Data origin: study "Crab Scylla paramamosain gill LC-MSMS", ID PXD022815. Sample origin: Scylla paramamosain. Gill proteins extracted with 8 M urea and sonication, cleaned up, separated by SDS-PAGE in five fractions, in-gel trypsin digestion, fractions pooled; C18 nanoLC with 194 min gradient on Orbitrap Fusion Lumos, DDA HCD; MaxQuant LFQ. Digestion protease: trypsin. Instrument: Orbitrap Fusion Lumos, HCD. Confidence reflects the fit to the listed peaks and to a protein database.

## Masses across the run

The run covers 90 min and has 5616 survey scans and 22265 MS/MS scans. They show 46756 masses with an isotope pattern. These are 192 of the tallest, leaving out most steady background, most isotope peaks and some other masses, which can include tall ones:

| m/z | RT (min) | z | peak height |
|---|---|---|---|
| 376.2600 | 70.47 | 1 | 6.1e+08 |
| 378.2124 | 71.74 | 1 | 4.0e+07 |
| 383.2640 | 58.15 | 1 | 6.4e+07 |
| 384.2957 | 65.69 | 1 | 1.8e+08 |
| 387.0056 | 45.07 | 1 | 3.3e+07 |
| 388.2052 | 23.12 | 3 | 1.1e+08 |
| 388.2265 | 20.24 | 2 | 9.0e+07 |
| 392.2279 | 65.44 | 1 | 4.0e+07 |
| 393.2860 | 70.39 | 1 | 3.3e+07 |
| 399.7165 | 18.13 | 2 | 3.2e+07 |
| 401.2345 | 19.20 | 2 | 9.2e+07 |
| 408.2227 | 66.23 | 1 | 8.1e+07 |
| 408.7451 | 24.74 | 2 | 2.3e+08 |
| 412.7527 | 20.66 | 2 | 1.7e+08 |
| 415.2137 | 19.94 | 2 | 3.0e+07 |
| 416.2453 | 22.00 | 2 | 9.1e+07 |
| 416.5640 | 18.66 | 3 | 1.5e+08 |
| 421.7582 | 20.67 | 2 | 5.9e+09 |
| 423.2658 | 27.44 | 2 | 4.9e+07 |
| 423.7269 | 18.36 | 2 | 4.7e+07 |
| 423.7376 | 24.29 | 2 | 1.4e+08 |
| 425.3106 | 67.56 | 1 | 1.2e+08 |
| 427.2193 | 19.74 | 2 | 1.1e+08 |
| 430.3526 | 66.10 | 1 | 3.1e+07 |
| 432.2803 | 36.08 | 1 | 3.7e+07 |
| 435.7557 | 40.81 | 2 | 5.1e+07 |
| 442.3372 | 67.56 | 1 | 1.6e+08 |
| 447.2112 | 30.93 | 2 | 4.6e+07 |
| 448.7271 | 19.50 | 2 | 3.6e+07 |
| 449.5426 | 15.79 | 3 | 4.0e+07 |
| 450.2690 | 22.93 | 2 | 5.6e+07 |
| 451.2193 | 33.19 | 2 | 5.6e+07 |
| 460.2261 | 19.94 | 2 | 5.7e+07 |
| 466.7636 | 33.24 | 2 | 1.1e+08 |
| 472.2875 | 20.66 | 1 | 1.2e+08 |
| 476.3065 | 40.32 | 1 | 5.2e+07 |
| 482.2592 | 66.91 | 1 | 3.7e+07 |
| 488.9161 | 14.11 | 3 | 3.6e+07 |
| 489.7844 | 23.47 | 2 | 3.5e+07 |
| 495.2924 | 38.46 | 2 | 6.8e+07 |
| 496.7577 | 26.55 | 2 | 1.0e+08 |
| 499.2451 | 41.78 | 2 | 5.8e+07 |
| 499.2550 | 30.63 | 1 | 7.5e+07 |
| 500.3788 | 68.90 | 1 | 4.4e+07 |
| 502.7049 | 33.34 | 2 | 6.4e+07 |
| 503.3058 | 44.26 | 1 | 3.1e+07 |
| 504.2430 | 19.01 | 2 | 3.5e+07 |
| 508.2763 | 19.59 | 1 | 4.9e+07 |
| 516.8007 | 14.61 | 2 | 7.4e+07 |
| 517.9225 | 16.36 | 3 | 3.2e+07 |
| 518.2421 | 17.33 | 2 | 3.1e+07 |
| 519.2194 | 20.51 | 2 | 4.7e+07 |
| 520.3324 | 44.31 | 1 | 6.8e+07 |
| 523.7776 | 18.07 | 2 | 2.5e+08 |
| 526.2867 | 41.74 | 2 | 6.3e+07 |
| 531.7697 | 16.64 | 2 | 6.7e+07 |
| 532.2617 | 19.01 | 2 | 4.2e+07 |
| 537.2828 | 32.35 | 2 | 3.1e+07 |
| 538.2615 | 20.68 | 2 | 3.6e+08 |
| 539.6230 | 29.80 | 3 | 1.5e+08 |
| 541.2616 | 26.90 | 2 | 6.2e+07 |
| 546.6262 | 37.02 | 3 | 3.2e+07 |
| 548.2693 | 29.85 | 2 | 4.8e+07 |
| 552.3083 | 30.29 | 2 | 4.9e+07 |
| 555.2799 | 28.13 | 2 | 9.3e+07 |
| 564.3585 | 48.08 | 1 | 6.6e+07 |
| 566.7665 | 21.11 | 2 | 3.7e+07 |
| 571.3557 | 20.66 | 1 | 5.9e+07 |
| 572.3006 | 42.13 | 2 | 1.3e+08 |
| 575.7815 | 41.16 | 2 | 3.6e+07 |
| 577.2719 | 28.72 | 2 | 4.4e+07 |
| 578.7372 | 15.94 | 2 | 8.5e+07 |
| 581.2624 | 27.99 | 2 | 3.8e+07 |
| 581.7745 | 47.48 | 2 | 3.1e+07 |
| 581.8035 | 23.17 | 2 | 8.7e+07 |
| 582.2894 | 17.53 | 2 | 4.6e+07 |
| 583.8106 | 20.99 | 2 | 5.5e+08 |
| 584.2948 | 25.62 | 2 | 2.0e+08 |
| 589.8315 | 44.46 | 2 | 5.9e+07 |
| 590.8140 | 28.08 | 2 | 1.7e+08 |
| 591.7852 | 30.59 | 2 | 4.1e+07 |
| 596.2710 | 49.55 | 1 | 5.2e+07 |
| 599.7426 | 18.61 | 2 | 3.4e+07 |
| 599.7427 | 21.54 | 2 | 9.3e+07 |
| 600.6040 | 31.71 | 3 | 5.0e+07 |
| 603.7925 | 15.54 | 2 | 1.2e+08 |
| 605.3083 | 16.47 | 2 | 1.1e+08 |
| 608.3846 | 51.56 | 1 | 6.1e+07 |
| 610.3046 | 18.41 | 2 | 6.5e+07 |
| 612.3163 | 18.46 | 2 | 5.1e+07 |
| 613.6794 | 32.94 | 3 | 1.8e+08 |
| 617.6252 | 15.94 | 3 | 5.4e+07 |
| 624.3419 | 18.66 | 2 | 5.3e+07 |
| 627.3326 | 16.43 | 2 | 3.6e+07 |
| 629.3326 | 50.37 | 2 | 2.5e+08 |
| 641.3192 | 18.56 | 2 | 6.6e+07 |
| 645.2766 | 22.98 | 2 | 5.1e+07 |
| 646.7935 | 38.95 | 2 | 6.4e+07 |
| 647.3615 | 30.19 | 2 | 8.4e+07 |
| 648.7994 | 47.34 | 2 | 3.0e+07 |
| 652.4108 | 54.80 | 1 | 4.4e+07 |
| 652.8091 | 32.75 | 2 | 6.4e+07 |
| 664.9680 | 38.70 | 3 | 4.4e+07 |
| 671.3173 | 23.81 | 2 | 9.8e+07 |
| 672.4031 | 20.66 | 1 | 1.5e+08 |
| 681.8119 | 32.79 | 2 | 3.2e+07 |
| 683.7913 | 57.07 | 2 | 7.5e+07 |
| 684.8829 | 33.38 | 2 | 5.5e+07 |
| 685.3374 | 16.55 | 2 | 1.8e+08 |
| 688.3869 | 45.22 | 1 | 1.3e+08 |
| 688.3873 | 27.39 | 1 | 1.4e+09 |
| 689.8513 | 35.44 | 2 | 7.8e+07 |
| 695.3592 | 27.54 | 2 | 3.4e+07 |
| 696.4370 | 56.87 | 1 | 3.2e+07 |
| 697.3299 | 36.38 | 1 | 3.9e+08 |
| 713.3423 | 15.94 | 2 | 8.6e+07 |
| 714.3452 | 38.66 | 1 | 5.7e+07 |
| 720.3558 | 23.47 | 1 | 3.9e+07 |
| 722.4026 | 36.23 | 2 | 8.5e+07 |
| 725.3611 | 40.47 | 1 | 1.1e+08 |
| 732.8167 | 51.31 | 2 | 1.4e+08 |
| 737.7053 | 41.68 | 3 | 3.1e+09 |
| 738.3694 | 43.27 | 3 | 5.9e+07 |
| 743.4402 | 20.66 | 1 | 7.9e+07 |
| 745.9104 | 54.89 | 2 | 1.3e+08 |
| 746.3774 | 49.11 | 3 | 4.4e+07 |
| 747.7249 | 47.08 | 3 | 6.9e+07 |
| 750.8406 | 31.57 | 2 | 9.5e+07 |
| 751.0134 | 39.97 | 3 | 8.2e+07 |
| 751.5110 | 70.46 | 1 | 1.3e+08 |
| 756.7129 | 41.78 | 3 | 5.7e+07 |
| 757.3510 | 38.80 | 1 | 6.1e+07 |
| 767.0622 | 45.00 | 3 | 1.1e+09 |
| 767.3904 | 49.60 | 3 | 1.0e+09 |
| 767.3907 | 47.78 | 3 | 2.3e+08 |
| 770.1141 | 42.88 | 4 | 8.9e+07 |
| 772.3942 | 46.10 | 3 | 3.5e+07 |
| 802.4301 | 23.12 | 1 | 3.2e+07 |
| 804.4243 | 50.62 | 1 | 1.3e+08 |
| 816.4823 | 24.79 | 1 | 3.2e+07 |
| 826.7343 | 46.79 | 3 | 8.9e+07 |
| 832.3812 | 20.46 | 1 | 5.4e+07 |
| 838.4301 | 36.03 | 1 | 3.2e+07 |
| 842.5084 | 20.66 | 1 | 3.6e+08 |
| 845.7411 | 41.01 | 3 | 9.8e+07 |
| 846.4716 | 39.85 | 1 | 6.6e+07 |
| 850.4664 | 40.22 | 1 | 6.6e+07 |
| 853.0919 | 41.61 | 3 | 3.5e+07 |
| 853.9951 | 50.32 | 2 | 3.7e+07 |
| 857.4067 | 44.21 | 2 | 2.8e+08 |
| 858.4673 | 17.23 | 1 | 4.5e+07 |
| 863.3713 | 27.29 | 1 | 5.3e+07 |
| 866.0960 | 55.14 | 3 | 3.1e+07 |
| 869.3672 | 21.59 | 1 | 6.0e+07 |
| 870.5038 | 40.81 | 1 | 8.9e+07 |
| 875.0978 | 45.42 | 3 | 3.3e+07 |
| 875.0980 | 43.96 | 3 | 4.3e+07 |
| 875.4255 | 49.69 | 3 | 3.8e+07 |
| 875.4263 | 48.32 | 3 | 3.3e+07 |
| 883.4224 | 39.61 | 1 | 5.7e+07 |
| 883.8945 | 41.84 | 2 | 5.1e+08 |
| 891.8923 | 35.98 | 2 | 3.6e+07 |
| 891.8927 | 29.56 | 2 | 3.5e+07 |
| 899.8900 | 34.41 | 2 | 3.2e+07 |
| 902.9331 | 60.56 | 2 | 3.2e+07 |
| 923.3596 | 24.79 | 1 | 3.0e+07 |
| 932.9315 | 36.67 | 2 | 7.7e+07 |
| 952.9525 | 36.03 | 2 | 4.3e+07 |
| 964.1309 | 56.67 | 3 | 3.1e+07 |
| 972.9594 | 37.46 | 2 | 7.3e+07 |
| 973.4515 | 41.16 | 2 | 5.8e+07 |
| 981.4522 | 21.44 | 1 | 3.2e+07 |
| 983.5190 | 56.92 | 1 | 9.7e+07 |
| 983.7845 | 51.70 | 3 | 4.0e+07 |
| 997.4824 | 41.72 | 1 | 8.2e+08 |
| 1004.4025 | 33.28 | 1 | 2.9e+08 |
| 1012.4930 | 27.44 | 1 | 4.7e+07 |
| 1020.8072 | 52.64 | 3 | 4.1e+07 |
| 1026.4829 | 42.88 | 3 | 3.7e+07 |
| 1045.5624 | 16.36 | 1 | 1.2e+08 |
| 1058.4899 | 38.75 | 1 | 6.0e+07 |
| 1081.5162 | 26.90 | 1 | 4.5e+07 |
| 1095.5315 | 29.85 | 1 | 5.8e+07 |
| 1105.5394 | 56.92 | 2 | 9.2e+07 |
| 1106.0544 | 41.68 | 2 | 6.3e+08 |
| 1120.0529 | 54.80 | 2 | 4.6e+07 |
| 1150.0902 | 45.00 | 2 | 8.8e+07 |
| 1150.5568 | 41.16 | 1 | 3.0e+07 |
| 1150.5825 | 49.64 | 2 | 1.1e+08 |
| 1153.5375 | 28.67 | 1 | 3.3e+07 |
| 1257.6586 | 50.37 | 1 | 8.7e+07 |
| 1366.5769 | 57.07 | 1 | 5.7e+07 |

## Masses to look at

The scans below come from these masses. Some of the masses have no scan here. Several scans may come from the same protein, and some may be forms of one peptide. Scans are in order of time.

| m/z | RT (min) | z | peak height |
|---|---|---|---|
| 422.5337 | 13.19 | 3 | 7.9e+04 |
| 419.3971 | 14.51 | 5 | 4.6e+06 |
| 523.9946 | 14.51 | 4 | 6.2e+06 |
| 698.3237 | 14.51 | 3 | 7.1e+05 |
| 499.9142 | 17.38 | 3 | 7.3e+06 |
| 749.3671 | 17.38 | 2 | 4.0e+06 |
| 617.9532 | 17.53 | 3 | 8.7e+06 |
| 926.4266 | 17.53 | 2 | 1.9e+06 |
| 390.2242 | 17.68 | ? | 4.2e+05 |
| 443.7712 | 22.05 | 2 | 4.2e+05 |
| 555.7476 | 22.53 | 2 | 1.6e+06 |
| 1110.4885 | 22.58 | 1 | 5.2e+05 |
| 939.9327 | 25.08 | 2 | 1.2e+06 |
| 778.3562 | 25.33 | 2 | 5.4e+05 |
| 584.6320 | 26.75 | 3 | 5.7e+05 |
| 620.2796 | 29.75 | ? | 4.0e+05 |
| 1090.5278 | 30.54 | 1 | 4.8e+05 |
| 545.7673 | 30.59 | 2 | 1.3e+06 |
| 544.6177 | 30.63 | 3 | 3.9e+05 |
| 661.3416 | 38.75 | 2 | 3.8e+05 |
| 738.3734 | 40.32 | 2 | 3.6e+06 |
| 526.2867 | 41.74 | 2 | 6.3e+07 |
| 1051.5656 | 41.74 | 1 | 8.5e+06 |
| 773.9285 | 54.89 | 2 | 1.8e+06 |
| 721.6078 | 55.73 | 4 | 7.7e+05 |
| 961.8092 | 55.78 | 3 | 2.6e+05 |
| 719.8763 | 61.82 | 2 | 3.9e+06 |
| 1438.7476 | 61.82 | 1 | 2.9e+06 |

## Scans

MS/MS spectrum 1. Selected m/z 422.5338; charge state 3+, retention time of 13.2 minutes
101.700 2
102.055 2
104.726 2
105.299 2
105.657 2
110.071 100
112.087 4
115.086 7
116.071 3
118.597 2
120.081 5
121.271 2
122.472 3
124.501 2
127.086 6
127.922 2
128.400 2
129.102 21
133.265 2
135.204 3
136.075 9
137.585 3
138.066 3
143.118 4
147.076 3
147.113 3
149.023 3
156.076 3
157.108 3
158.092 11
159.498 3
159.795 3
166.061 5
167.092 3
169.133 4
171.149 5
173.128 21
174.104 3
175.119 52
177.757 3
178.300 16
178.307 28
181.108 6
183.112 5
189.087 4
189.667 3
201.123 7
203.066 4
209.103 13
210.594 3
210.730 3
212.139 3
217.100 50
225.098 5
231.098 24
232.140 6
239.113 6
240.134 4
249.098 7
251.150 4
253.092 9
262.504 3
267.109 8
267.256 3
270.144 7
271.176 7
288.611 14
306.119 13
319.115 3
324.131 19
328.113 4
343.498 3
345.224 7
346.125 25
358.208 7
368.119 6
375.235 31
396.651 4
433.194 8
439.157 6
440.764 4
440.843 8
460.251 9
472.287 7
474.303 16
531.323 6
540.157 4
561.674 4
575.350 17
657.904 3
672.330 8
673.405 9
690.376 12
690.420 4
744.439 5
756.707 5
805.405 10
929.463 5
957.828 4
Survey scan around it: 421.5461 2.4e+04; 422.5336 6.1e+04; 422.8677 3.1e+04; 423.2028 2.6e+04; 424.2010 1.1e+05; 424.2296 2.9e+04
Assignment: HADHDDTVSIR
Confidence in the match: 0.99
Other candidates: n/a
From: Tyrosinase copper-binding domain-containing protein (O3P69_004987, A0AAW0UCQ1)
Annotation: 175.119 [y1], 375.235 [y3], 474.303 [y4], 575.350 [y5], 690.376 [y6], 805.405 [y7], 209.103 [b2], 324.131 [b3], 231.098 [b4²⁺], 288.611 [b5²⁺], 346.125 [b6²⁺], 396.651 [b7²⁺], 157.108 [y1-H2O], 158.092 [y1-NH3], 271.176 [y2-NH3], 358.208 [y3-NH3], 306.119 [b3-H2O], 181.108 [a2], 173.128 [TV-CO internal], 183.112 [TV-H2O internal], 201.123 [TV internal], 225.098 [DH-CO internal], 253.092 [DH internal], 368.119 [DHD internal], 439.157 [ADHD internal], 110.071 [imm H], 112.087 [imm R-NH3]

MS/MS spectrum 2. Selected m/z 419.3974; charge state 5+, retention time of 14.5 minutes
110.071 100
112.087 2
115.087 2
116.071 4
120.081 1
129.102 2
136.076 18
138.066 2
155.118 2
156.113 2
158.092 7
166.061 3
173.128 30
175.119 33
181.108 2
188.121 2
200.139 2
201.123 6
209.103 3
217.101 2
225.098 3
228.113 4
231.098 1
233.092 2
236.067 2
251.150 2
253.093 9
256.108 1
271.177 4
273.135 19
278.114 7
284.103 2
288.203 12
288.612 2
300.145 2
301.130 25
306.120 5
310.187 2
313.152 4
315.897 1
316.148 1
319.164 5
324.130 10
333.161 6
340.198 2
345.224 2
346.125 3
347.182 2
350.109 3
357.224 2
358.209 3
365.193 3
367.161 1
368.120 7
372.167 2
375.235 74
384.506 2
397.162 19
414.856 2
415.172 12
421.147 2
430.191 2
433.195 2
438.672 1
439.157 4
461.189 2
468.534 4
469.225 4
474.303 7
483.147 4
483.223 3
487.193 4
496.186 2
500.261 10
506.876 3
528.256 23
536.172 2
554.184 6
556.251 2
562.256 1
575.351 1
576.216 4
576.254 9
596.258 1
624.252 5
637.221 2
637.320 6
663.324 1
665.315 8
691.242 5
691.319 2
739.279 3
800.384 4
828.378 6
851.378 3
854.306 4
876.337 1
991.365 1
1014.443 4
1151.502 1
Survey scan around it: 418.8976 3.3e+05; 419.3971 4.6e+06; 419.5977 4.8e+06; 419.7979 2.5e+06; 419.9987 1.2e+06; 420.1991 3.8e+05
Against scan 1, this peptide measures about 827.37 Da heavier. Shared peaks include that scan's y1, y3, y4 and y5. Shifted by that mass: scan 1's b3 to 1151.502 (b9 here).
Assignment: HYNIHYHADHDDTVSIR
Confidence in the match: 0.99
Other candidates: n/a
From: Tyrosinase copper-binding domain-containing protein (O3P69_004987, A0AAW0UCQ1)
Annotation: 175.119 [y1], 288.203 [y2], 375.235 [y3], 188.121 [y3²⁺], 474.303 [y4], 575.351 [y5], 301.130 [b2], 415.172 [b3], 528.256 [b4], 665.315 [b5], 333.161 [b5²⁺], 828.378 [b6], 483.223 [b7²⁺], 1151.502 [b9], 576.254 [b9²⁺], 384.506 [b9³⁺], 430.191 [b10³⁺], 468.534 [b11³⁺], 506.876 [b12³⁺], 158.092 [y1-NH3], 271.177 [y2-NH3], 357.224 [y3-H2O], 358.209 [y3-NH3], 556.251 [y10-NH3²⁺], 397.162 [b3-H2O], 273.135 [a2], 500.261 [a4], 637.320 [a5], 800.384 [a6], 173.128 [TV-CO internal], 181.108 [HA-CO internal], 201.123 [TV internal], 209.103 [HA internal], 225.098 [DH-CO internal], 251.150 [IH internal], 253.093 [DH internal], 278.114 [YN internal], 316.148 [DTV internal], 324.130 [HAD internal], 365.193 [NIH internal], 368.120 [DHD internal], 372.167 [YHA internal], 439.157 [ADHD internal], 461.189 [HADH internal], 483.147 [DHDD internal], 487.193 [YHAD internal], 110.071 [imm H], 112.087 [imm R-NH3], 136.076 [imm Y]

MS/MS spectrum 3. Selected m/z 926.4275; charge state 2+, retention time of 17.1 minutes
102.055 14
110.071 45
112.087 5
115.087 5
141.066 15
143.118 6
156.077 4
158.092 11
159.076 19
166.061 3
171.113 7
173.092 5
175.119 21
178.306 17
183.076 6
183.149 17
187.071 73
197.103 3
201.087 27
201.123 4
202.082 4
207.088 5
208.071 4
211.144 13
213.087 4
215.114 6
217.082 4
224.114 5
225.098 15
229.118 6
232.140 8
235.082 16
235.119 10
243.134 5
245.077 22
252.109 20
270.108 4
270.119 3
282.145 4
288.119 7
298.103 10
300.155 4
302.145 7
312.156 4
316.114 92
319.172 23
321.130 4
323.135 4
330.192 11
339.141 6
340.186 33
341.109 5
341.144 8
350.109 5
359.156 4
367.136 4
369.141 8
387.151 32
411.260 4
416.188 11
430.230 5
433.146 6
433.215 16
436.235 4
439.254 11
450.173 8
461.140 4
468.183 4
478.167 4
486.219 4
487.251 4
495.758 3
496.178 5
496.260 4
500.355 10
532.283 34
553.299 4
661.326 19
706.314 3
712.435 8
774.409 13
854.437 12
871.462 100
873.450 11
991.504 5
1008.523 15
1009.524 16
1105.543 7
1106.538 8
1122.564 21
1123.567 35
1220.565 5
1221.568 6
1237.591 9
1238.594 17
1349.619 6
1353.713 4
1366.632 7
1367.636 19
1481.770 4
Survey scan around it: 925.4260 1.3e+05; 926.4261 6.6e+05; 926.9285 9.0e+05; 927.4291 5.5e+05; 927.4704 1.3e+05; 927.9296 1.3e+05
Assignment: ADEAVEN(deam)NHPLEVNSGR
Confidence in the match: 0.90
Other candidates: ADEAVENN(deam)HPLEVNSGR, probability 0.10
From: Tyrosinase copper-binding domain-containing protein (O3P69_004987, A0AAW0UCQ1)
Annotation (first sequence): 175.119 [y1], 232.140 [y2], 319.172 [y3], 433.215 [y4], 532.283 [y5], 661.326 [y6], 774.409 [y7], 871.462 [y8], 436.235 [y8²⁺], 1008.523 [y9], 1122.564 [y10], 1237.591 [y11], 1366.632 [y12], 187.071 [b2], 316.114 [b3], 387.151 [b4], 486.219 [b5], 158.092 [y1-NH3], 215.114 [y2-NH3], 302.145 [y3-NH3], 416.188 [y4-NH3], 854.437 [y8-NH3], 495.758 [y9-H2O²⁺], 1105.543 [y10-NH3], 1220.565 [y11-NH3], 298.103 [b3-H2O], 369.141 [b4-H2O], 159.076 [a2], 288.119 [a3], 359.156 [a4], 143.118 [AV-CO internal], 171.113 [AV internal], 173.092 [EA-CO internal], 183.076 [EA-H2O internal], 183.149 [PL-CO internal], 201.087 [EA internal], 201.123 [VE-CO internal], 202.082 [NS internal], 211.144 [PL internal], 217.082 [DE-CO internal], 224.114 [NH-CO internal], 229.118 [VE internal], 235.119 [HP internal], 243.134 [LE internal], 245.077 [DE internal], 252.109 [NH internal], 282.145 [EAV-H2O internal], 300.155 [EAV internal], 340.186 [PLE internal], 367.136 [N(deam)NH internal], 439.254 [PLEV internal], 496.178 [EN(deam)NH internal], 553.299 [PLEVN internal], 102.055 [imm E], 110.071 [imm H], 112.087 [imm R-NH3], 1009.524 [y9 13C], 1106.538 [y10-NH3 13C], 1221.568 [y11-NH3 13C]

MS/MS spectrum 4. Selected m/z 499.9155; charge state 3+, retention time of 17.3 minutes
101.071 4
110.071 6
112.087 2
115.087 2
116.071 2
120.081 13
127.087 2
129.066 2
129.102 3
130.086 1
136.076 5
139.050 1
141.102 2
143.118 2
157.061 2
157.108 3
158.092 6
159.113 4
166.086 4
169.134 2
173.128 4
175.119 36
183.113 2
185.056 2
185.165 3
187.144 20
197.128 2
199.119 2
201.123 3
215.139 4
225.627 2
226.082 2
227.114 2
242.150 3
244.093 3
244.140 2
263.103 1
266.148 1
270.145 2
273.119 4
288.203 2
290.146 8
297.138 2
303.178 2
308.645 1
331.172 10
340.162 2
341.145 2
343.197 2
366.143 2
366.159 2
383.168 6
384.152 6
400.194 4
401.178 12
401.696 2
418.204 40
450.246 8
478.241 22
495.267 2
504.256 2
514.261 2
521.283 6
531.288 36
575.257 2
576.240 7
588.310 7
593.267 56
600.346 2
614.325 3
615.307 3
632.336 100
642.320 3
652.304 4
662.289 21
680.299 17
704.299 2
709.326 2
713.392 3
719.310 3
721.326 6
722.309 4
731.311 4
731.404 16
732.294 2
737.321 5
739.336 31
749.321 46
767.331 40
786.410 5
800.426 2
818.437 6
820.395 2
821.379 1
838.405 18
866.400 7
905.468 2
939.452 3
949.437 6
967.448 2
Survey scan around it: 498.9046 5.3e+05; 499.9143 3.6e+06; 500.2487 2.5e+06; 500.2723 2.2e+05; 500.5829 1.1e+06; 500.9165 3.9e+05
Assignment: RSSFDSSVTIQDR
Confidence in the match: 0.99
Other candidates: n/a
From: Tyrosinase copper-binding domain-containing protein (O3P69_004987, A0AAW0UCQ1)
Annotation: 175.119 [y1], 290.146 [y2], 418.204 [y3], 531.288 [y4], 266.148 [y4²⁺], 632.336 [y5], 731.404 [y6], 818.437 [y7], 905.468 [y8], 244.140 [b2], 331.172 [b3], 478.241 [b4], 593.267 [b5], 297.138 [b5²⁺], 680.299 [b6], 767.331 [b7], 866.400 [b8], 967.448 [b9], 157.108 [y1-H2O], 158.092 [y1-NH3], 273.119 [y2-NH3], 400.194 [y3-H2O], 401.178 [y3-NH3], 514.261 [y4-NH3], 614.325 [y5-H2O], 615.307 [y5-NH3], 713.392 [y6-H2O], 800.426 [y7-H2O], 227.114 [b2-NH3], 575.257 [b5-H2O], 576.240 [b5-NH3], 662.289 [b6-H2O], 749.321 [b7-H2O], 949.437 [b9-H2O], 303.178 [a3], 450.246 [a4], 652.304 [a6], 739.336 [a7], 838.405 [a8], 939.452 [a9], 173.128 [VT-CO internal], 183.113 [VT-H2O internal], 187.144 [TI-CO internal], 197.128 [TI-H2O internal], 201.123 [VT internal], 215.139 [TI internal], 242.150 [IQ internal], 244.093 [QD internal], 263.103 [FD internal], 343.197 [TIQ internal], 101.071 [imm Q], 112.087 [imm R-NH3], 120.081 [imm F]

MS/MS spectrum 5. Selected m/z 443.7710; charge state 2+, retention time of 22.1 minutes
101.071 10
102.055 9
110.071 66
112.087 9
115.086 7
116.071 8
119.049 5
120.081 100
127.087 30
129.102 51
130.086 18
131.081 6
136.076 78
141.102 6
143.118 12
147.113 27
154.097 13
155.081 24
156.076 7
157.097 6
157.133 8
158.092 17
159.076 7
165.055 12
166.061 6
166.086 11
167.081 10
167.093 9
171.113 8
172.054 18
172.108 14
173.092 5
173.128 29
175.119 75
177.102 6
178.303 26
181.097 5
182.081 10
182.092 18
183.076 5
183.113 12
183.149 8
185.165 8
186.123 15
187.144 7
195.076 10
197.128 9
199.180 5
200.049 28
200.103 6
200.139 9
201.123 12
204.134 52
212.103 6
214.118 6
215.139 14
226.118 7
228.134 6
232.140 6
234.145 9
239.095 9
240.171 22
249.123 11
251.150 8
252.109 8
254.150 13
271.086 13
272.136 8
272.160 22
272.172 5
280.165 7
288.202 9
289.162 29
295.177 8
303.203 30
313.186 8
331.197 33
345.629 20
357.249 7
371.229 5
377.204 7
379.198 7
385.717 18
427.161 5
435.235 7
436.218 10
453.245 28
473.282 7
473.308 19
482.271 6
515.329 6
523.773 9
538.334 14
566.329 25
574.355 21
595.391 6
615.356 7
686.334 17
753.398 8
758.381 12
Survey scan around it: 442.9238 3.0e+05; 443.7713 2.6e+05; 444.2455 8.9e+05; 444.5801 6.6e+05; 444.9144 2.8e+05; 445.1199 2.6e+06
Assignment: QALTGLVGK
Confidence in the match: 0.99
Other candidates: n/a
From: Trifunctional enzyme subunit beta, mitochondrial (O3P69_006946, A0AAW0U3G7)
Annotation: 147.113 [y1], 204.134 [y2], 303.203 [y3], 473.308 [y5], 574.355 [y6], 200.103 [b2], 313.186 [b3], 129.102 [y1-H2O], 130.086 [y1-NH3], 186.123 [y2-H2O], 371.229 [y8-NH3²⁺], 182.092 [b2-H2O], 183.076 [b2-NH3], 295.177 [b3-H2O], 453.245 [b5-H2O], 566.329 [b6-H2O], 101.071 [a1], 172.108 [a2]

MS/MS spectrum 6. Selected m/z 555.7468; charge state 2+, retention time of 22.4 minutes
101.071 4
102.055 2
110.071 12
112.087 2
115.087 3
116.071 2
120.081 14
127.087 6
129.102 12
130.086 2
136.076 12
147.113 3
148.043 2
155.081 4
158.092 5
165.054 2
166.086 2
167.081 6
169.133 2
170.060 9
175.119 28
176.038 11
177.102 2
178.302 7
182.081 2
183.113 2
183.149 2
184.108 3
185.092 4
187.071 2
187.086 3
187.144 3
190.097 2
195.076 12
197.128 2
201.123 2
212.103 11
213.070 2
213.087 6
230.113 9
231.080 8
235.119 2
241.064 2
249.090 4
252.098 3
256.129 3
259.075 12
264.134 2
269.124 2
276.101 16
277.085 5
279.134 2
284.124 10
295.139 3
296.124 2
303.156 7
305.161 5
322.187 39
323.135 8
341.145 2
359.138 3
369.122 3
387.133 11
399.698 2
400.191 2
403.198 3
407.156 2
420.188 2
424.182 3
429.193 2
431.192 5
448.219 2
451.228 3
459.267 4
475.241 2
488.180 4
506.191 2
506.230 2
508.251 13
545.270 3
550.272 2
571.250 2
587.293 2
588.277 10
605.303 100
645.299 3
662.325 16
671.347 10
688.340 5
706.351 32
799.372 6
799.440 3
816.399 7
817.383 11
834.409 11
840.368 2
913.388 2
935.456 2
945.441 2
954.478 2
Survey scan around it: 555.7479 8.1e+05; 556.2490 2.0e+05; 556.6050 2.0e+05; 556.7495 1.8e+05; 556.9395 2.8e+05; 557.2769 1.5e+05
Assignment: (fo)-M(ox)TQTPGEFR
Confidence in the match: 0.90
Other candidates: n/a
From: Tyrosinase copper-binding domain-containing protein (O3P69_004987, A0AAW0UCQ1)
Annotation: 175.119 [y1], 322.187 [y2], 451.228 [y3], 508.251 [y4], 605.303 [y5], 303.156 [y5²⁺], 706.351 [y6], 834.409 [y7], 935.456 [y8], 176.038 [b1], 277.085 [b2], 506.191 [b4], 158.092 [y1-NH3], 305.161 [y2-NH3], 587.293 [y5-H2O], 588.277 [y5-NH3], 688.340 [y6-H2O], 816.399 [y7-H2O], 817.383 [y7-NH3], 213.087 [b2-CH4SO], 259.075 [b2-H2O], 341.145 [b3-CH4SO], 387.133 [b3-H2O], 488.180 [b4-H2O], 148.043 [a1], 249.090 [a2], 127.087 [PG-CO internal], 155.081 [PG internal], 187.071 [GE internal], 212.103 [TQ-H2O internal], 230.113 [TQ internal], 256.129 [TPG internal], 284.124 [PGE internal], 431.192 [PGEF internal], 101.071 [imm Q], 102.055 [imm E], 112.087 [imm R-NH3], 120.081 [imm F]

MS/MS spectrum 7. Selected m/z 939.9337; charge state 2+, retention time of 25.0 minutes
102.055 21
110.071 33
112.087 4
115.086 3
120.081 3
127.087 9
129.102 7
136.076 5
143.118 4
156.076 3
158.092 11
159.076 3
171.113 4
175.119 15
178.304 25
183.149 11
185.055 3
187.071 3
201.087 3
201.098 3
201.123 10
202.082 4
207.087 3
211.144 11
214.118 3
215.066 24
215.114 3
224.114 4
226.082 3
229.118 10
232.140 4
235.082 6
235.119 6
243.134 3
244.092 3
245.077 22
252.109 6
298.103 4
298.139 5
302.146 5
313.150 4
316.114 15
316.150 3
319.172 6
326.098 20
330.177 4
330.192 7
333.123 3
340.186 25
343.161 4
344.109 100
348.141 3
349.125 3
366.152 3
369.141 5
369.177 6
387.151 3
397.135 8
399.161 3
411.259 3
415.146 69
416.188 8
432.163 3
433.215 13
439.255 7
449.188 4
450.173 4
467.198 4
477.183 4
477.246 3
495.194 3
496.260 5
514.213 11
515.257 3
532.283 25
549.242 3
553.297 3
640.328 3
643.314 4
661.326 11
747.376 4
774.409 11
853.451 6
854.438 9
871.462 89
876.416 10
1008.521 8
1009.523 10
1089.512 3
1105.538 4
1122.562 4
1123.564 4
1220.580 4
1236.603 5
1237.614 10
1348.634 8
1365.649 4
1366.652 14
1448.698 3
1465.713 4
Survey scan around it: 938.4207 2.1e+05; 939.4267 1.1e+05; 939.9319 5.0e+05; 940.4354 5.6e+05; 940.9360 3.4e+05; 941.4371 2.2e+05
Compared with scan 3, this peptide measures about 27.01 Da heavier. Shared peaks include scan 3's y3, y4, y5, y6, y7, y8, y9 and y10.
Assignment: (fo)-ADEAVENNHPLEVNSGR
Confidence in the match: 0.90
Other candidates: n/a
From: Tyrosinase copper-binding domain-containing protein (O3P69_004987, A0AAW0UCQ1)
Annotation: 175.119 [y1], 232.140 [y2], 319.172 [y3], 433.215 [y4], 532.283 [y5], 661.326 [y6], 774.409 [y7], 871.462 [y8], 1008.521 [y9], 1122.562 [y10], 1236.603 [y11], 1365.649 [y12], 215.066 [b2], 344.109 [b3], 415.146 [b4], 514.213 [b5], 158.092 [y1-NH3], 215.114 [y2-NH3], 302.146 [y3-NH3], 416.188 [y4-NH3], 515.257 [y5-NH3], 643.314 [y6-H2O], 853.451 [y8-H2O], 854.438 [y8-NH3], 1105.538 [y10-NH3], 1348.634 [y12-NH3], 326.098 [b3-H2O], 397.135 [b4-H2O], 187.071 [a2], 316.114 [a3], 387.151 [a4], 143.118 [AV-CO internal], 171.113 [AV internal], 183.149 [PL-CO internal], 201.087 [EA internal], 201.123 [VE-CO internal], 202.082 [NS internal], 211.144 [PL internal], 214.118 [VN internal], 224.114 [NH-CO internal], 226.082 [EN-H2O internal], 229.118 [VE internal], 235.119 [HP internal], 243.134 [LE internal], 244.092 [EN internal], 245.077 [DE internal], 252.109 [NH internal], 340.186 [PLE internal], 343.161 [VEN internal], 366.152 [NNH internal], 439.255 [PLEV internal], 477.246 [HPLE internal], 495.194 [ENNH internal], 553.297 [PLEVN internal], 640.328 [PLEVNS internal], 102.055 [imm E], 110.071 [imm H], 112.087 [imm R-NH3], 1009.523 [y9 13C], 1123.564 [y10 13C]

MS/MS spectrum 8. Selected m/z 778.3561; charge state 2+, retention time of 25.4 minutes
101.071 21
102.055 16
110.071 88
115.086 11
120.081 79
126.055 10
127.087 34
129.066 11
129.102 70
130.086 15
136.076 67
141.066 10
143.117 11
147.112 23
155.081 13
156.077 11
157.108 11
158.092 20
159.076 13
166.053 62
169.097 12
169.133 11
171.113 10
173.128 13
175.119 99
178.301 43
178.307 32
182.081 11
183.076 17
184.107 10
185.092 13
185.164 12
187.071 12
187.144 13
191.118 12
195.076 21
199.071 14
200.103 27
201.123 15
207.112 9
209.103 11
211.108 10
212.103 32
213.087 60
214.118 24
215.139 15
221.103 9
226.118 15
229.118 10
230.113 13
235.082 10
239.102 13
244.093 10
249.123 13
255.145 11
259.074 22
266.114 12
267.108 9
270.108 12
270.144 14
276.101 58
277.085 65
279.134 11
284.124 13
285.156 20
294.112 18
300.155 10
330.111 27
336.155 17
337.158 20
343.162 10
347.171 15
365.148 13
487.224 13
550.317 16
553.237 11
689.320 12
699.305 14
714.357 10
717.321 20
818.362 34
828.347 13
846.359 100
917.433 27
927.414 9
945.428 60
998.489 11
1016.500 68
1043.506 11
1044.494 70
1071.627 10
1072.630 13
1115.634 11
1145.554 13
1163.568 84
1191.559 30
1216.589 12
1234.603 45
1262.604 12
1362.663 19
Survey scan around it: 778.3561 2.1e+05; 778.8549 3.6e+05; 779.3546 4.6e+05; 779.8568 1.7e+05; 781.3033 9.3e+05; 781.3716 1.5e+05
Assignment: ESNRTEEVVFAQM(ox)
Confidence in the match: 0.99
Other candidates: n/a
From: Triosephosphate isomerase (A0A1L5YRA2)
Annotation: 166.053 [y1], 294.112 [y2], 365.148 [y3], 487.224 [b4], 717.321 [b6], 846.359 [b7], 945.428 [b8], 1044.494 [b9], 1191.559 [b10], 1262.604 [b11], 230.113 [y2-CH4SO], 276.101 [y2-H2O], 277.085 [y2-NH3], 1362.663 [y12-CH4SO], 199.071 [b2-H2O], 699.305 [b6-H2O], 828.347 [b7-H2O], 927.414 [b8-H2O], 102.055 [a1], 689.320 [a6], 818.362 [a7], 917.433 [a8], 1016.500 [a9], 1163.568 [a10], 1234.603 [a11], 347.171 [FAQ internal], 101.071 [imm Q], 120.081 [imm F]

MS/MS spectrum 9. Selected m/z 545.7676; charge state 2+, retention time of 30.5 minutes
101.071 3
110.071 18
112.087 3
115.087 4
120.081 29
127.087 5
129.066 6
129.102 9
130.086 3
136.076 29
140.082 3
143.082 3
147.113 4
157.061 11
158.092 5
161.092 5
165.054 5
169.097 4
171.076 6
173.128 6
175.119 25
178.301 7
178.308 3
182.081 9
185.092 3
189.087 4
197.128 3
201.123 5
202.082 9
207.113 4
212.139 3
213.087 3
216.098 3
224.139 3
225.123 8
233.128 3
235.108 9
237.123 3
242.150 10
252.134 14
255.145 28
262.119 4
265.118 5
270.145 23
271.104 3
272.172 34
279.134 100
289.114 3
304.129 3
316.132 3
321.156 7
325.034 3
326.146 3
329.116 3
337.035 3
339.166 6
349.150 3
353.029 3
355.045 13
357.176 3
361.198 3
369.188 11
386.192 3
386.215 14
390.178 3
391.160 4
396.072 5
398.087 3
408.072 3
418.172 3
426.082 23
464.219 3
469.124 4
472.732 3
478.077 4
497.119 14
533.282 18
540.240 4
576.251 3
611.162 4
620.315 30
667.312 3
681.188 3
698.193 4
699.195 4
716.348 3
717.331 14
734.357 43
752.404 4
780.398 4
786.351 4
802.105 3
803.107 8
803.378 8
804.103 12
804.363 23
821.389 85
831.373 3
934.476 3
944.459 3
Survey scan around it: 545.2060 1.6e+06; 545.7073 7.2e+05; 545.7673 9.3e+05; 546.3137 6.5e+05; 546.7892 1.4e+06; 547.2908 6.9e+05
Assignment: (fo)-QLSNSFNPR
Confidence in the match: 0.90
Other candidates: n/a
From: Tyrosinase copper-binding domain-containing protein (O3P69_004987, A0AAW0UCQ1)
Annotation: 175.119 [y1], 272.172 [y2], 386.215 [y3], 533.282 [y4], 620.315 [y5], 734.357 [y6], 821.389 [y7], 934.476 [y8], 157.061 [b1], 270.145 [b2], 357.176 [b3], 158.092 [y1-NH3], 255.145 [y2-NH3], 369.188 [y3-NH3], 716.348 [y6-H2O], 717.331 [y6-NH3], 803.378 [y7-H2O], 804.363 [y7-NH3], 252.134 [b2-H2O], 339.166 [b3-H2O], 540.240 [b5-H2O], 129.066 [a1], 242.150 [a2], 173.128 [LS-CO internal], 201.123 [LS internal], 202.082 [SN internal], 207.113 [SF-CO internal], 235.108 [SF internal], 262.119 [FN internal], 271.104 [SNS-H2O internal], 289.114 [SNS internal], 349.150 [NSF internal], 101.071 [imm Q], 112.087 [imm R-NH3], 120.081 [imm F]

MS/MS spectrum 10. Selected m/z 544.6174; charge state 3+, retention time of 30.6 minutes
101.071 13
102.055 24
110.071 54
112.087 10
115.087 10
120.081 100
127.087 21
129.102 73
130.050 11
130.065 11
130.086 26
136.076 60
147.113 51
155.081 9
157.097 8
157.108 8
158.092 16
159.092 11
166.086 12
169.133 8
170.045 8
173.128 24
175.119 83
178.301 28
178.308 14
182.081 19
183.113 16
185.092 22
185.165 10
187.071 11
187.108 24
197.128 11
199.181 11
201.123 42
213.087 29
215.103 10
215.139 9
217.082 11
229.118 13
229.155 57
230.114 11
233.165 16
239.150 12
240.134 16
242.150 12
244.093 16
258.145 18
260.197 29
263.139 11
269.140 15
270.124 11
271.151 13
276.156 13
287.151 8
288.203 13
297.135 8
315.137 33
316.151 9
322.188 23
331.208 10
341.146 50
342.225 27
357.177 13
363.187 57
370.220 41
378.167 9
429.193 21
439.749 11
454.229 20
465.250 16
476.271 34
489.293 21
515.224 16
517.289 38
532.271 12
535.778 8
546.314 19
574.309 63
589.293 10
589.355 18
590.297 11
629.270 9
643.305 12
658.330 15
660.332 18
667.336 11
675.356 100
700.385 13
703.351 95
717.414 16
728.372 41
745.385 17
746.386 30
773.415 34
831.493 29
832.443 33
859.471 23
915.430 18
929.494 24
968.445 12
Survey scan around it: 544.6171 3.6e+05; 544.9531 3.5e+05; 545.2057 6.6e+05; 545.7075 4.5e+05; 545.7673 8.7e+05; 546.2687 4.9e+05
Assignment: RNVFGEPDQLISEK
Confidence in the match: 0.99
Other candidates: n/a
From: Triosephosphate isomerase (A0A1L5YRA2)
Annotation: 147.113 [y1], 276.156 [y2], 363.187 [y3], 476.271 [y4], 589.355 [y5], 717.414 [y6], 832.443 [y7], 929.494 [y8], 465.250 [y8²⁺], 271.151 [b2], 370.220 [b3], 517.289 [b4], 574.309 [b5], 703.351 [b6], 915.430 [b8], 129.102 [y1-H2O], 130.086 [y1-NH3], 258.145 [y2-H2O], 700.385 [y6-NH3], 342.225 [a3], 489.293 [a4], 546.314 [a5], 675.356 [a6], 341.146 [PDQ internal], 357.177 [DQL internal], 454.229 [PDQL internal], 101.071 [imm Q], 102.055 [imm E], 112.087 [imm R-NH3], 120.081 [imm F]

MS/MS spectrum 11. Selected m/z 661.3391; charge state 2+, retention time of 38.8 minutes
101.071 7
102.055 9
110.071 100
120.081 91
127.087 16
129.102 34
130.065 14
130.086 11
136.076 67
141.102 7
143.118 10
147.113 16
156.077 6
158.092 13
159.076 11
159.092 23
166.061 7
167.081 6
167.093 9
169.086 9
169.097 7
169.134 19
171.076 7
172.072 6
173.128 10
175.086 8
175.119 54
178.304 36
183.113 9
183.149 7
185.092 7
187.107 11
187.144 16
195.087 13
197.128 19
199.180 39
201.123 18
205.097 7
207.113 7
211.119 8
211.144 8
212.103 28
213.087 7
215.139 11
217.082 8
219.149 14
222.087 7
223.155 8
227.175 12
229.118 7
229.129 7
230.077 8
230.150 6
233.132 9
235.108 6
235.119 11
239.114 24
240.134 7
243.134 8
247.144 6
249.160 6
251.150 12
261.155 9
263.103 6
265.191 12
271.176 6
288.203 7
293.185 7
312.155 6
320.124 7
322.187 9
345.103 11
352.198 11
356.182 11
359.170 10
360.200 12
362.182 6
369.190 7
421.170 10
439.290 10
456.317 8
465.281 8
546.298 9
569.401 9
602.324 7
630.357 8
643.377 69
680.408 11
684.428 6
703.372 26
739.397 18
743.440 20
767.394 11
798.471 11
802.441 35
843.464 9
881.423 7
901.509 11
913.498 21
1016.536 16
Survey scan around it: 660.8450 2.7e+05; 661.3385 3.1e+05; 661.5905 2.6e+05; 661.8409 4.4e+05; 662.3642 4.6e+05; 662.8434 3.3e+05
Assignment: TGFDVVTLEGQR
Confidence in the match: 0.99
Other candidates: n/a
From: AAA+ ATPase domain-containing protein (O3P69_017458, A0AAW0TX27)
Annotation: 175.119 [y1], 360.200 [y3], 602.324 [y5], 703.372 [y6], 802.441 [y7], 901.509 [y8], 1016.536 [y9], 159.076 [b2], 421.170 [b4], 158.092 [y1-NH3], 101.071 [imm Q], 102.055 [imm E], 120.081 [imm F]

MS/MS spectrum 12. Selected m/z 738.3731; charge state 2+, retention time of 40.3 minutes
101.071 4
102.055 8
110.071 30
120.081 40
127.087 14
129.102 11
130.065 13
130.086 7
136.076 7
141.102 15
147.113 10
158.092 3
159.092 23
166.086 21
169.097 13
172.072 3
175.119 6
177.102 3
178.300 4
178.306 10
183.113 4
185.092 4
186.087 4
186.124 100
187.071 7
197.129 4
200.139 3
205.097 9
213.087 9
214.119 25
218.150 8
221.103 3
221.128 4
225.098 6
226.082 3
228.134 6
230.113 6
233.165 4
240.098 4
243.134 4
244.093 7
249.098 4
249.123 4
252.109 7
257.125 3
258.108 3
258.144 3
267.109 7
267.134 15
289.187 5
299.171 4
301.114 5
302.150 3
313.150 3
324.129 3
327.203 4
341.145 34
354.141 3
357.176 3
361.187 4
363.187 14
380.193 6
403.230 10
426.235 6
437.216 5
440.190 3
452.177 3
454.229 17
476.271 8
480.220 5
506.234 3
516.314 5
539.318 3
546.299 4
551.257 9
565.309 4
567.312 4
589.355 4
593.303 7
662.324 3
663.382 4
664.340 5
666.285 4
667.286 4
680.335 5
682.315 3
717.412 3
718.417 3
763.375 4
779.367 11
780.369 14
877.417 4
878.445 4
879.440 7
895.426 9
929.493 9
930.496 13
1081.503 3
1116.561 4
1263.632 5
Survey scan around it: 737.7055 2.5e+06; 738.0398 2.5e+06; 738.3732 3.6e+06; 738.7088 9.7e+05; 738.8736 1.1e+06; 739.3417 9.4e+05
Against scan 10, the neutral mass is about 156.10 Da lighter. Recurring here: that scan's y1, y3, y4, y5, y6 and y8. Shifted by that mass: scan 10's b3 to 214.119 (b2 here), b4 to 361.187 (b3 here).
Assignment: NVFGEPDQLISEK
Confidence in the match: 0.99
Other candidates: n/a
From: Triosephosphate isomerase (A0A1L5YRA2)
Annotation: 147.113 [y1], 363.187 [y3], 476.271 [y4], 589.355 [y5], 717.412 [y6], 929.493 [y8], 214.119 [b2], 361.187 [b3], 129.102 [y1-H2O], 130.086 [y1-NH3], 258.144 [y2-H2O], 186.124 [a2], 341.145 [PDQ internal], 357.176 [DQL internal], 454.229 [PDQL internal], 567.312 [PDQLI internal], 101.071 [imm Q], 102.055 [imm E], 120.081 [imm F]

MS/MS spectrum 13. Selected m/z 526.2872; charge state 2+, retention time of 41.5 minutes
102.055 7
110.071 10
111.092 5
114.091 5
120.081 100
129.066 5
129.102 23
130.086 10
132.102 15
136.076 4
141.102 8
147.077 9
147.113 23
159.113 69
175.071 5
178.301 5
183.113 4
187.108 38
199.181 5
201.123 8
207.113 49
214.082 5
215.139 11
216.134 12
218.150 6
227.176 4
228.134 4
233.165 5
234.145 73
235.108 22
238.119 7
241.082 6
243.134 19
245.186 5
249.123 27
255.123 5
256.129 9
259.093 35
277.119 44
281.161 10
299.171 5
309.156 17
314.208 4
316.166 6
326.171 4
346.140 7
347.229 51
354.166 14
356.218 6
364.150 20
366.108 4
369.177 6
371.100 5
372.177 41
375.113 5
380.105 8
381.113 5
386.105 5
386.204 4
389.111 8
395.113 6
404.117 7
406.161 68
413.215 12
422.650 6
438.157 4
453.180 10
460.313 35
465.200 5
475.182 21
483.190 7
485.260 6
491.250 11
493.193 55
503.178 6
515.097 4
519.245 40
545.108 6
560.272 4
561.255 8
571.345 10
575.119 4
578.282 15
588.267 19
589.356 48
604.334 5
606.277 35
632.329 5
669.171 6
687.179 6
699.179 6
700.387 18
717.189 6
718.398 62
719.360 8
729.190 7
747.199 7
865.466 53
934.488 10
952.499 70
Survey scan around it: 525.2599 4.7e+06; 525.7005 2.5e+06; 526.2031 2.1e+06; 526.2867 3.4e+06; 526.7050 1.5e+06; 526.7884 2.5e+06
Assignment: VSFEELISK
Confidence in the match: 0.99
Other candidates: n/a
From: Tyrosinase copper-binding domain-containing protein (O3P69_004987, A0AAW0UCQ1)
Annotation: 147.113 [y1], 234.145 [y2], 347.229 [y3], 460.313 [y4], 589.356 [y5], 718.398 [y6], 865.466 [y7], 952.499 [y8], 187.108 [b2], 129.102 [y1-H2O], 130.086 [y1-NH3], 216.134 [y2-H2O], 571.345 [y5-H2O], 700.387 [y6-H2O], 934.488 [y8-H2O], 316.166 [b3-H2O], 159.113 [a2], 183.113 [IS-H2O internal], 199.181 [LI-CO internal], 201.123 [IS internal], 207.113 [SF-CO internal], 215.139 [EL-CO internal], 227.176 [LI internal], 235.108 [SF internal], 241.082 [EE-H2O internal], 243.134 [EL internal], 249.123 [FE-CO internal], 259.093 [EE internal], 277.119 [FE internal], 314.208 [LIS internal], 346.140 [SFE-H2O internal], 354.166 [EEL-H2O internal], 356.218 [ELI internal], 364.150 [SFE internal], 372.177 [EEL internal], 406.161 [FEE internal], 485.260 [EELI internal], 493.193 [SFEE internal], 519.245 [FEEL internal], 102.055 [imm E], 120.081 [imm F]

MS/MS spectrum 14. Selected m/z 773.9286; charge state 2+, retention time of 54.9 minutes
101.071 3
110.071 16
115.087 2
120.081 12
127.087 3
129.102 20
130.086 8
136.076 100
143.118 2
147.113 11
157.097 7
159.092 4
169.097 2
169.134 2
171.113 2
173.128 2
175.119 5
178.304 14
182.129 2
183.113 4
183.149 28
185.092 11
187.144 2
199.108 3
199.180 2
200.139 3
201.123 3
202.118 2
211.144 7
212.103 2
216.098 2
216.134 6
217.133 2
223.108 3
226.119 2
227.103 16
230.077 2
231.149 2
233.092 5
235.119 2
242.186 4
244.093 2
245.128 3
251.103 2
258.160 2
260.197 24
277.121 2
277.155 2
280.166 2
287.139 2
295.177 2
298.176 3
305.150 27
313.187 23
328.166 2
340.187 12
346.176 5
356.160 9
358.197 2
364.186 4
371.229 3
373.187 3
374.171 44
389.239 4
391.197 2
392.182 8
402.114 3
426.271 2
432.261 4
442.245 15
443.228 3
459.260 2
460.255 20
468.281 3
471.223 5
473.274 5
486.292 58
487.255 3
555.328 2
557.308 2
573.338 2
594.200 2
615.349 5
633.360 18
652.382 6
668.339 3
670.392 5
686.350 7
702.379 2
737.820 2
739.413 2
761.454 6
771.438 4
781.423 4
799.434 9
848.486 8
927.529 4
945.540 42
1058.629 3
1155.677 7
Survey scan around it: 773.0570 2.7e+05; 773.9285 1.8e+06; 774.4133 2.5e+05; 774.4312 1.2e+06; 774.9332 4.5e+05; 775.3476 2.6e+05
Assignment: (fo)-IYSPIPSKFPELK
Confidence in the match: 0.90
Other candidates: n/a
From: Tyrosinase copper-binding domain-containing protein (O3P69_004987, A0AAW0UCQ1)
Annotation: 147.113 [y1], 260.197 [y2], 389.239 [y3], 486.292 [y4], 633.360 [y5], 761.454 [y6], 848.486 [y7], 945.540 [y8], 473.274 [y8²⁺], 1058.629 [y9], 1155.677 [y10], 305.150 [b2], 392.182 [b3], 129.102 [y1-H2O], 130.086 [y1-NH3], 242.186 [y2-H2O], 371.229 [y3-H2O], 468.281 [y4-H2O], 615.349 [y5-H2O], 927.529 [y8-H2O], 287.139 [b2-H2O], 374.171 [b3-H2O], 471.223 [b4-H2O], 277.155 [a2], 364.186 [a3], 157.097 [SP-CO internal], 183.149 [PI-CO internal], 185.092 [SP internal], 199.108 [PE-CO internal], 211.144 [PI internal], 216.134 [SK internal], 217.133 [FP-CO internal], 223.108 [YS-CO internal], 227.103 [PE internal], 233.092 [YS-H2O internal], 245.128 [FP internal], 251.103 [YS internal], 280.166 [SPI-H2O internal], 295.177 [PSK-H2O internal], 298.176 [SPI internal], 313.187 [PSK internal], 340.187 [PEL internal], 426.271 [IPSK internal], 460.255 [PSKF internal], 487.255 [FPEL internal], 557.308 [PSKFP internal], 670.392 [PIPSKF internal], 686.350 [PSKFPE internal], 120.081 [imm F], 136.076 [imm Y]

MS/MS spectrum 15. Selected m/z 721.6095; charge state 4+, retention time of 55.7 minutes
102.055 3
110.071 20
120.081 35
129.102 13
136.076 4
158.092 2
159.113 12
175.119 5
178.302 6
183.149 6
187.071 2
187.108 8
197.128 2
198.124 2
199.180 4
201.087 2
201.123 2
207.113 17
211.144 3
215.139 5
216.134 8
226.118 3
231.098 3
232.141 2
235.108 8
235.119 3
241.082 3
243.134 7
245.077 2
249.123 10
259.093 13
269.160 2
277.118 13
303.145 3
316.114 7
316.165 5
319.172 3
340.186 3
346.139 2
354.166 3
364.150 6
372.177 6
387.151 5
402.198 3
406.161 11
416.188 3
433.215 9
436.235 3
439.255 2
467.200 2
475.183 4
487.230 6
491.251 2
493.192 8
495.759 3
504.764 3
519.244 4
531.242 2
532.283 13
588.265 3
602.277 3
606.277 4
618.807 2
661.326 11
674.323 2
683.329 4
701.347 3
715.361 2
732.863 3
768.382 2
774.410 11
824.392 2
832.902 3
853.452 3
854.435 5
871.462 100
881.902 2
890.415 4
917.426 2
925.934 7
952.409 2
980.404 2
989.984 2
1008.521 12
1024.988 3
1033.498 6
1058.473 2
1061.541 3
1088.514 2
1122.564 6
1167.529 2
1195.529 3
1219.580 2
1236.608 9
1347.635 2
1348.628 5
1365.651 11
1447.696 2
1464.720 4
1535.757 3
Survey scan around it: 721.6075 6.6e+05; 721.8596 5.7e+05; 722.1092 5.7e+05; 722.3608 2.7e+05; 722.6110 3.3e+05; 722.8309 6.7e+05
Against scan 7, this peptide measures about 1004.56 Da heavier. Shared peaks include scan 7's y5, y6, y7, y8, y9, y10, y11 and y12.
Assignment: VSFEELISKADEAVENNHPLEVNSGR
Confidence in the match: 0.99
Other candidates: n/a
From: Tyrosinase copper-binding domain-containing protein (O3P69_004987, A0AAW0UCQ1)
Annotation: 175.119 [y1], 232.141 [y2], 319.172 [y3], 433.215 [y4], 532.283 [y5], 661.326 [y6], 774.410 [y7], 871.462 [y8], 436.235 [y8²⁺], 1008.521 [y9], 504.764 [y9²⁺], 1122.564 [y10], 1236.608 [y11], 618.807 [y11²⁺], 1365.651 [y12], 683.329 [y12²⁺], 1464.720 [y13], 732.863 [y13²⁺], 1535.757 [y14], 768.382 [y14²⁺], 832.902 [y15²⁺], 890.415 [y16²⁺], 925.934 [y17²⁺], 989.984 [y18²⁺], 1033.498 [y19²⁺], 187.108 [b2], 158.092 [y1-NH3], 416.188 [y4-NH3], 853.452 [y8-H2O], 854.435 [y8-NH3], 495.759 [y9-H2O²⁺], 1219.580 [y11-NH3], 1347.635 [y12-H2O], 1348.628 [y12-NH3], 674.323 [y12-H2O²⁺], 1447.696 [y13-NH3], 824.392 [y15-NH3²⁺], 881.902 [y16-NH3²⁺], 917.426 [y17-NH3²⁺], 1024.988 [y19-NH3²⁺], 316.165 [b3-H2O], 701.347 [b13-H2O²⁺], 159.113 [a2], 183.149 [PL-CO internal], 187.071 [AD internal], 198.124 [SK-H2O internal], 201.087 [EA internal], 201.123 [IS internal], 207.113 [SF-CO internal], 211.144 [PL internal], 215.139 [EL-CO internal], 216.134 [SK internal], 231.098 [EE-CO internal], 235.108 [SF internal], 235.119 [HP internal], 241.082 [EE-H2O internal], 243.134 [EL internal], 245.077 [DE internal], 249.123 [FE-CO internal], 259.093 [EE internal], 277.118 [FE internal], 316.114 [ADE internal], 340.186 [PLE internal], 346.139 [SFE-H2O internal], 354.166 [EEL-H2O internal], 364.150 [SFE internal], 372.177 [EEL internal], 387.151 [ADEA internal], 402.198 [SKAD internal], 406.161 [FEE internal], 439.255 [PLEV internal], 493.192 [SFEE internal], 519.244 [FEEL internal], 102.055 [imm E], 110.071 [imm H], 120.081 [imm F]

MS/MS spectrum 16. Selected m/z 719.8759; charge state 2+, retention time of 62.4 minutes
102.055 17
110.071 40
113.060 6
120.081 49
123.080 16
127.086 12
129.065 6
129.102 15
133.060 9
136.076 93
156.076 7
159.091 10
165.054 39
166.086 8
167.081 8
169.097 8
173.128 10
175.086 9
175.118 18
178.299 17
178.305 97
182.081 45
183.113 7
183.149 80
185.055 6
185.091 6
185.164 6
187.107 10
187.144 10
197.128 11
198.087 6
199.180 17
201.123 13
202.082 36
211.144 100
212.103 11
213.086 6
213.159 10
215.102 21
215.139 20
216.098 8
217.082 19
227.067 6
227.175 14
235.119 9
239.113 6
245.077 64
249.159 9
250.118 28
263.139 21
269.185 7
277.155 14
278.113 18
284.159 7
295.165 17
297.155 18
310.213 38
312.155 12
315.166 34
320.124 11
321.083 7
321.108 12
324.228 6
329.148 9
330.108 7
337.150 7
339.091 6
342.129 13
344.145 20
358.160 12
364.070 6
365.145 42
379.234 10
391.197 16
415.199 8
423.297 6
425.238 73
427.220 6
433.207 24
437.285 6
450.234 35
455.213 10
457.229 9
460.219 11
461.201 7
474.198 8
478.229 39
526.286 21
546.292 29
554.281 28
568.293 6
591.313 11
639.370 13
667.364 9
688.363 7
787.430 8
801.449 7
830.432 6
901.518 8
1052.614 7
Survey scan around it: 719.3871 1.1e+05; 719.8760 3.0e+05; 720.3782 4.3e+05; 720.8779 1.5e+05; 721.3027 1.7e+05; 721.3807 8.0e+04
Assignment: LSNYLPLVDELY
Confidence in the match: 0.98
Other candidates: n/a
From: Tyrosinase copper-binding domain-containing protein (O3P69_004987, A0AAW0UCQ1)
Annotation: 182.081 [y1], 295.165 [y2], 201.123 [b2], 315.166 [b3], 478.229 [b4], 591.313 [b5], 688.363 [b6], 801.449 [b7], 277.155 [y2-H2O], 830.432 [y7-H2O], 183.113 [b2-H2O], 297.155 [b3-H2O], 460.219 [b4-H2O], 461.201 [b4-NH3], 173.128 [a2], 450.234 [a4], 102.055 [imm E], 136.076 [imm Y]

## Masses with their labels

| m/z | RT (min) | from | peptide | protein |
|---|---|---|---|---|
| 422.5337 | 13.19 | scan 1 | HADHDDTVSIR | Tyrosinase copper-binding domain-containing protein (A0AAW0UCQ1) |
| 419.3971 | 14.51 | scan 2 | HYNIHYHADHDDTVSIR | Tyrosinase copper-binding domain-containing protein (A0AAW0UCQ1) |
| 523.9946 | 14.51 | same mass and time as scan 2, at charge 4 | HYNIHYHADHDDTVSIR | Tyrosinase copper-binding domain-containing protein (A0AAW0UCQ1) |
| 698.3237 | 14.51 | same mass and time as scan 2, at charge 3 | HYNIHYHADHDDTVSIR | Tyrosinase copper-binding domain-containing protein (A0AAW0UCQ1) |
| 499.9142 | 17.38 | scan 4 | RSSFDSSVTIQDR | Tyrosinase copper-binding domain-containing protein (A0AAW0UCQ1) |
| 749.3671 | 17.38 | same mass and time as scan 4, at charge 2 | RSSFDSSVTIQDR | Tyrosinase copper-binding domain-containing protein (A0AAW0UCQ1) |
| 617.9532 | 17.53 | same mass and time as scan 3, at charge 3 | ADEAVEN(deam)NHPLEVNSGR (site uncertain) | Tyrosinase copper-binding domain-containing protein (A0AAW0UCQ1) |
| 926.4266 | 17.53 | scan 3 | ADEAVEN(deam)NHPLEVNSGR (site uncertain) | Tyrosinase copper-binding domain-containing protein (A0AAW0UCQ1) |
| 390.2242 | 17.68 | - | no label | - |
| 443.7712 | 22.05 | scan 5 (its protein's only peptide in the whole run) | QALTGLVGK | Trifunctional enzyme subunit beta, mitochondrial (A0AAW0U3G7) (rests on one peptide) |
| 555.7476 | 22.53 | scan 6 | (fo)-M(ox)TQTPGEFR | Tyrosinase copper-binding domain-containing protein (A0AAW0UCQ1) |
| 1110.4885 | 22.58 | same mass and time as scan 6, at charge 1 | (fo)-M(ox)TQTPGEFR | Tyrosinase copper-binding domain-containing protein (A0AAW0UCQ1) |
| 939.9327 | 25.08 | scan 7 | (fo)-ADEAVENNHPLEVNSGR | Tyrosinase copper-binding domain-containing protein (A0AAW0UCQ1) |
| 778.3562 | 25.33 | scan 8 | ESNRTEEVVFAQM(ox) | Triosephosphate isomerase (A0A1L5YRA2) |
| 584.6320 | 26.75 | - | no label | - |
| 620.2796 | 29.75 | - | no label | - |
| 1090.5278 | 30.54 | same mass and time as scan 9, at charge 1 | (fo)-QLSNSFNPR | Tyrosinase copper-binding domain-containing protein (A0AAW0UCQ1) |
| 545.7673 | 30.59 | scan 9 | (fo)-QLSNSFNPR | Tyrosinase copper-binding domain-containing protein (A0AAW0UCQ1) |
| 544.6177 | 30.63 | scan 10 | RNVFGEPDQLISEK | Triosephosphate isomerase (A0A1L5YRA2) |
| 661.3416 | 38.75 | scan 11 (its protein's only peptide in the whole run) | TGFDVVTLEGQR | AAA+ ATPase domain-containing protein (A0AAW0TX27) (rests on one peptide) |
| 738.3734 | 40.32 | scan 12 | NVFGEPDQLISEK | Triosephosphate isomerase (A0A1L5YRA2) |
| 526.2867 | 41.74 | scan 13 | VSFEELISK | Tyrosinase copper-binding domain-containing protein (A0AAW0UCQ1) |
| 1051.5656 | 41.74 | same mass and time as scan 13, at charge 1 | VSFEELISK | Tyrosinase copper-binding domain-containing protein (A0AAW0UCQ1) |
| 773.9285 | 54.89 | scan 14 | (fo)-IYSPIPSKFPELK | Tyrosinase copper-binding domain-containing protein (A0AAW0UCQ1) |
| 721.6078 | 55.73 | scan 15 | VSFEELISKADEAVENNHPLEVNSGR | Tyrosinase copper-binding domain-containing protein (A0AAW0UCQ1) |
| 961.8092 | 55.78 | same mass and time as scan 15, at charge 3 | VSFEELISKADEAVENNHPLEVNSGR | Tyrosinase copper-binding domain-containing protein (A0AAW0UCQ1) |
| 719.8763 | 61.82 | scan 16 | LSNYLPLVDELY | Tyrosinase copper-binding domain-containing protein (A0AAW0UCQ1) |
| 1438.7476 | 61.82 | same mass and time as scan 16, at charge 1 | LSNYLPLVDELY | Tyrosinase copper-binding domain-containing protein (A0AAW0UCQ1) |

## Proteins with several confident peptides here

- Scans 1, 2, 3, 4, 6, 7, 9, 13, 14, 15 and 16: 10 peptides of Tyrosinase copper-binding domain-containing protein (O3P69_004987, A0AAW0UCQ1). These scans cover residues 35-56, 175-183, 249-260, 473-489 and 531-569 of its 664 residues.
- Scans 8, 10 and 12: 3 peptides of Triosephosphate isomerase (A0A1L5YRA2). These scans cover residues 99-112 and 135-147 of its 248 residues.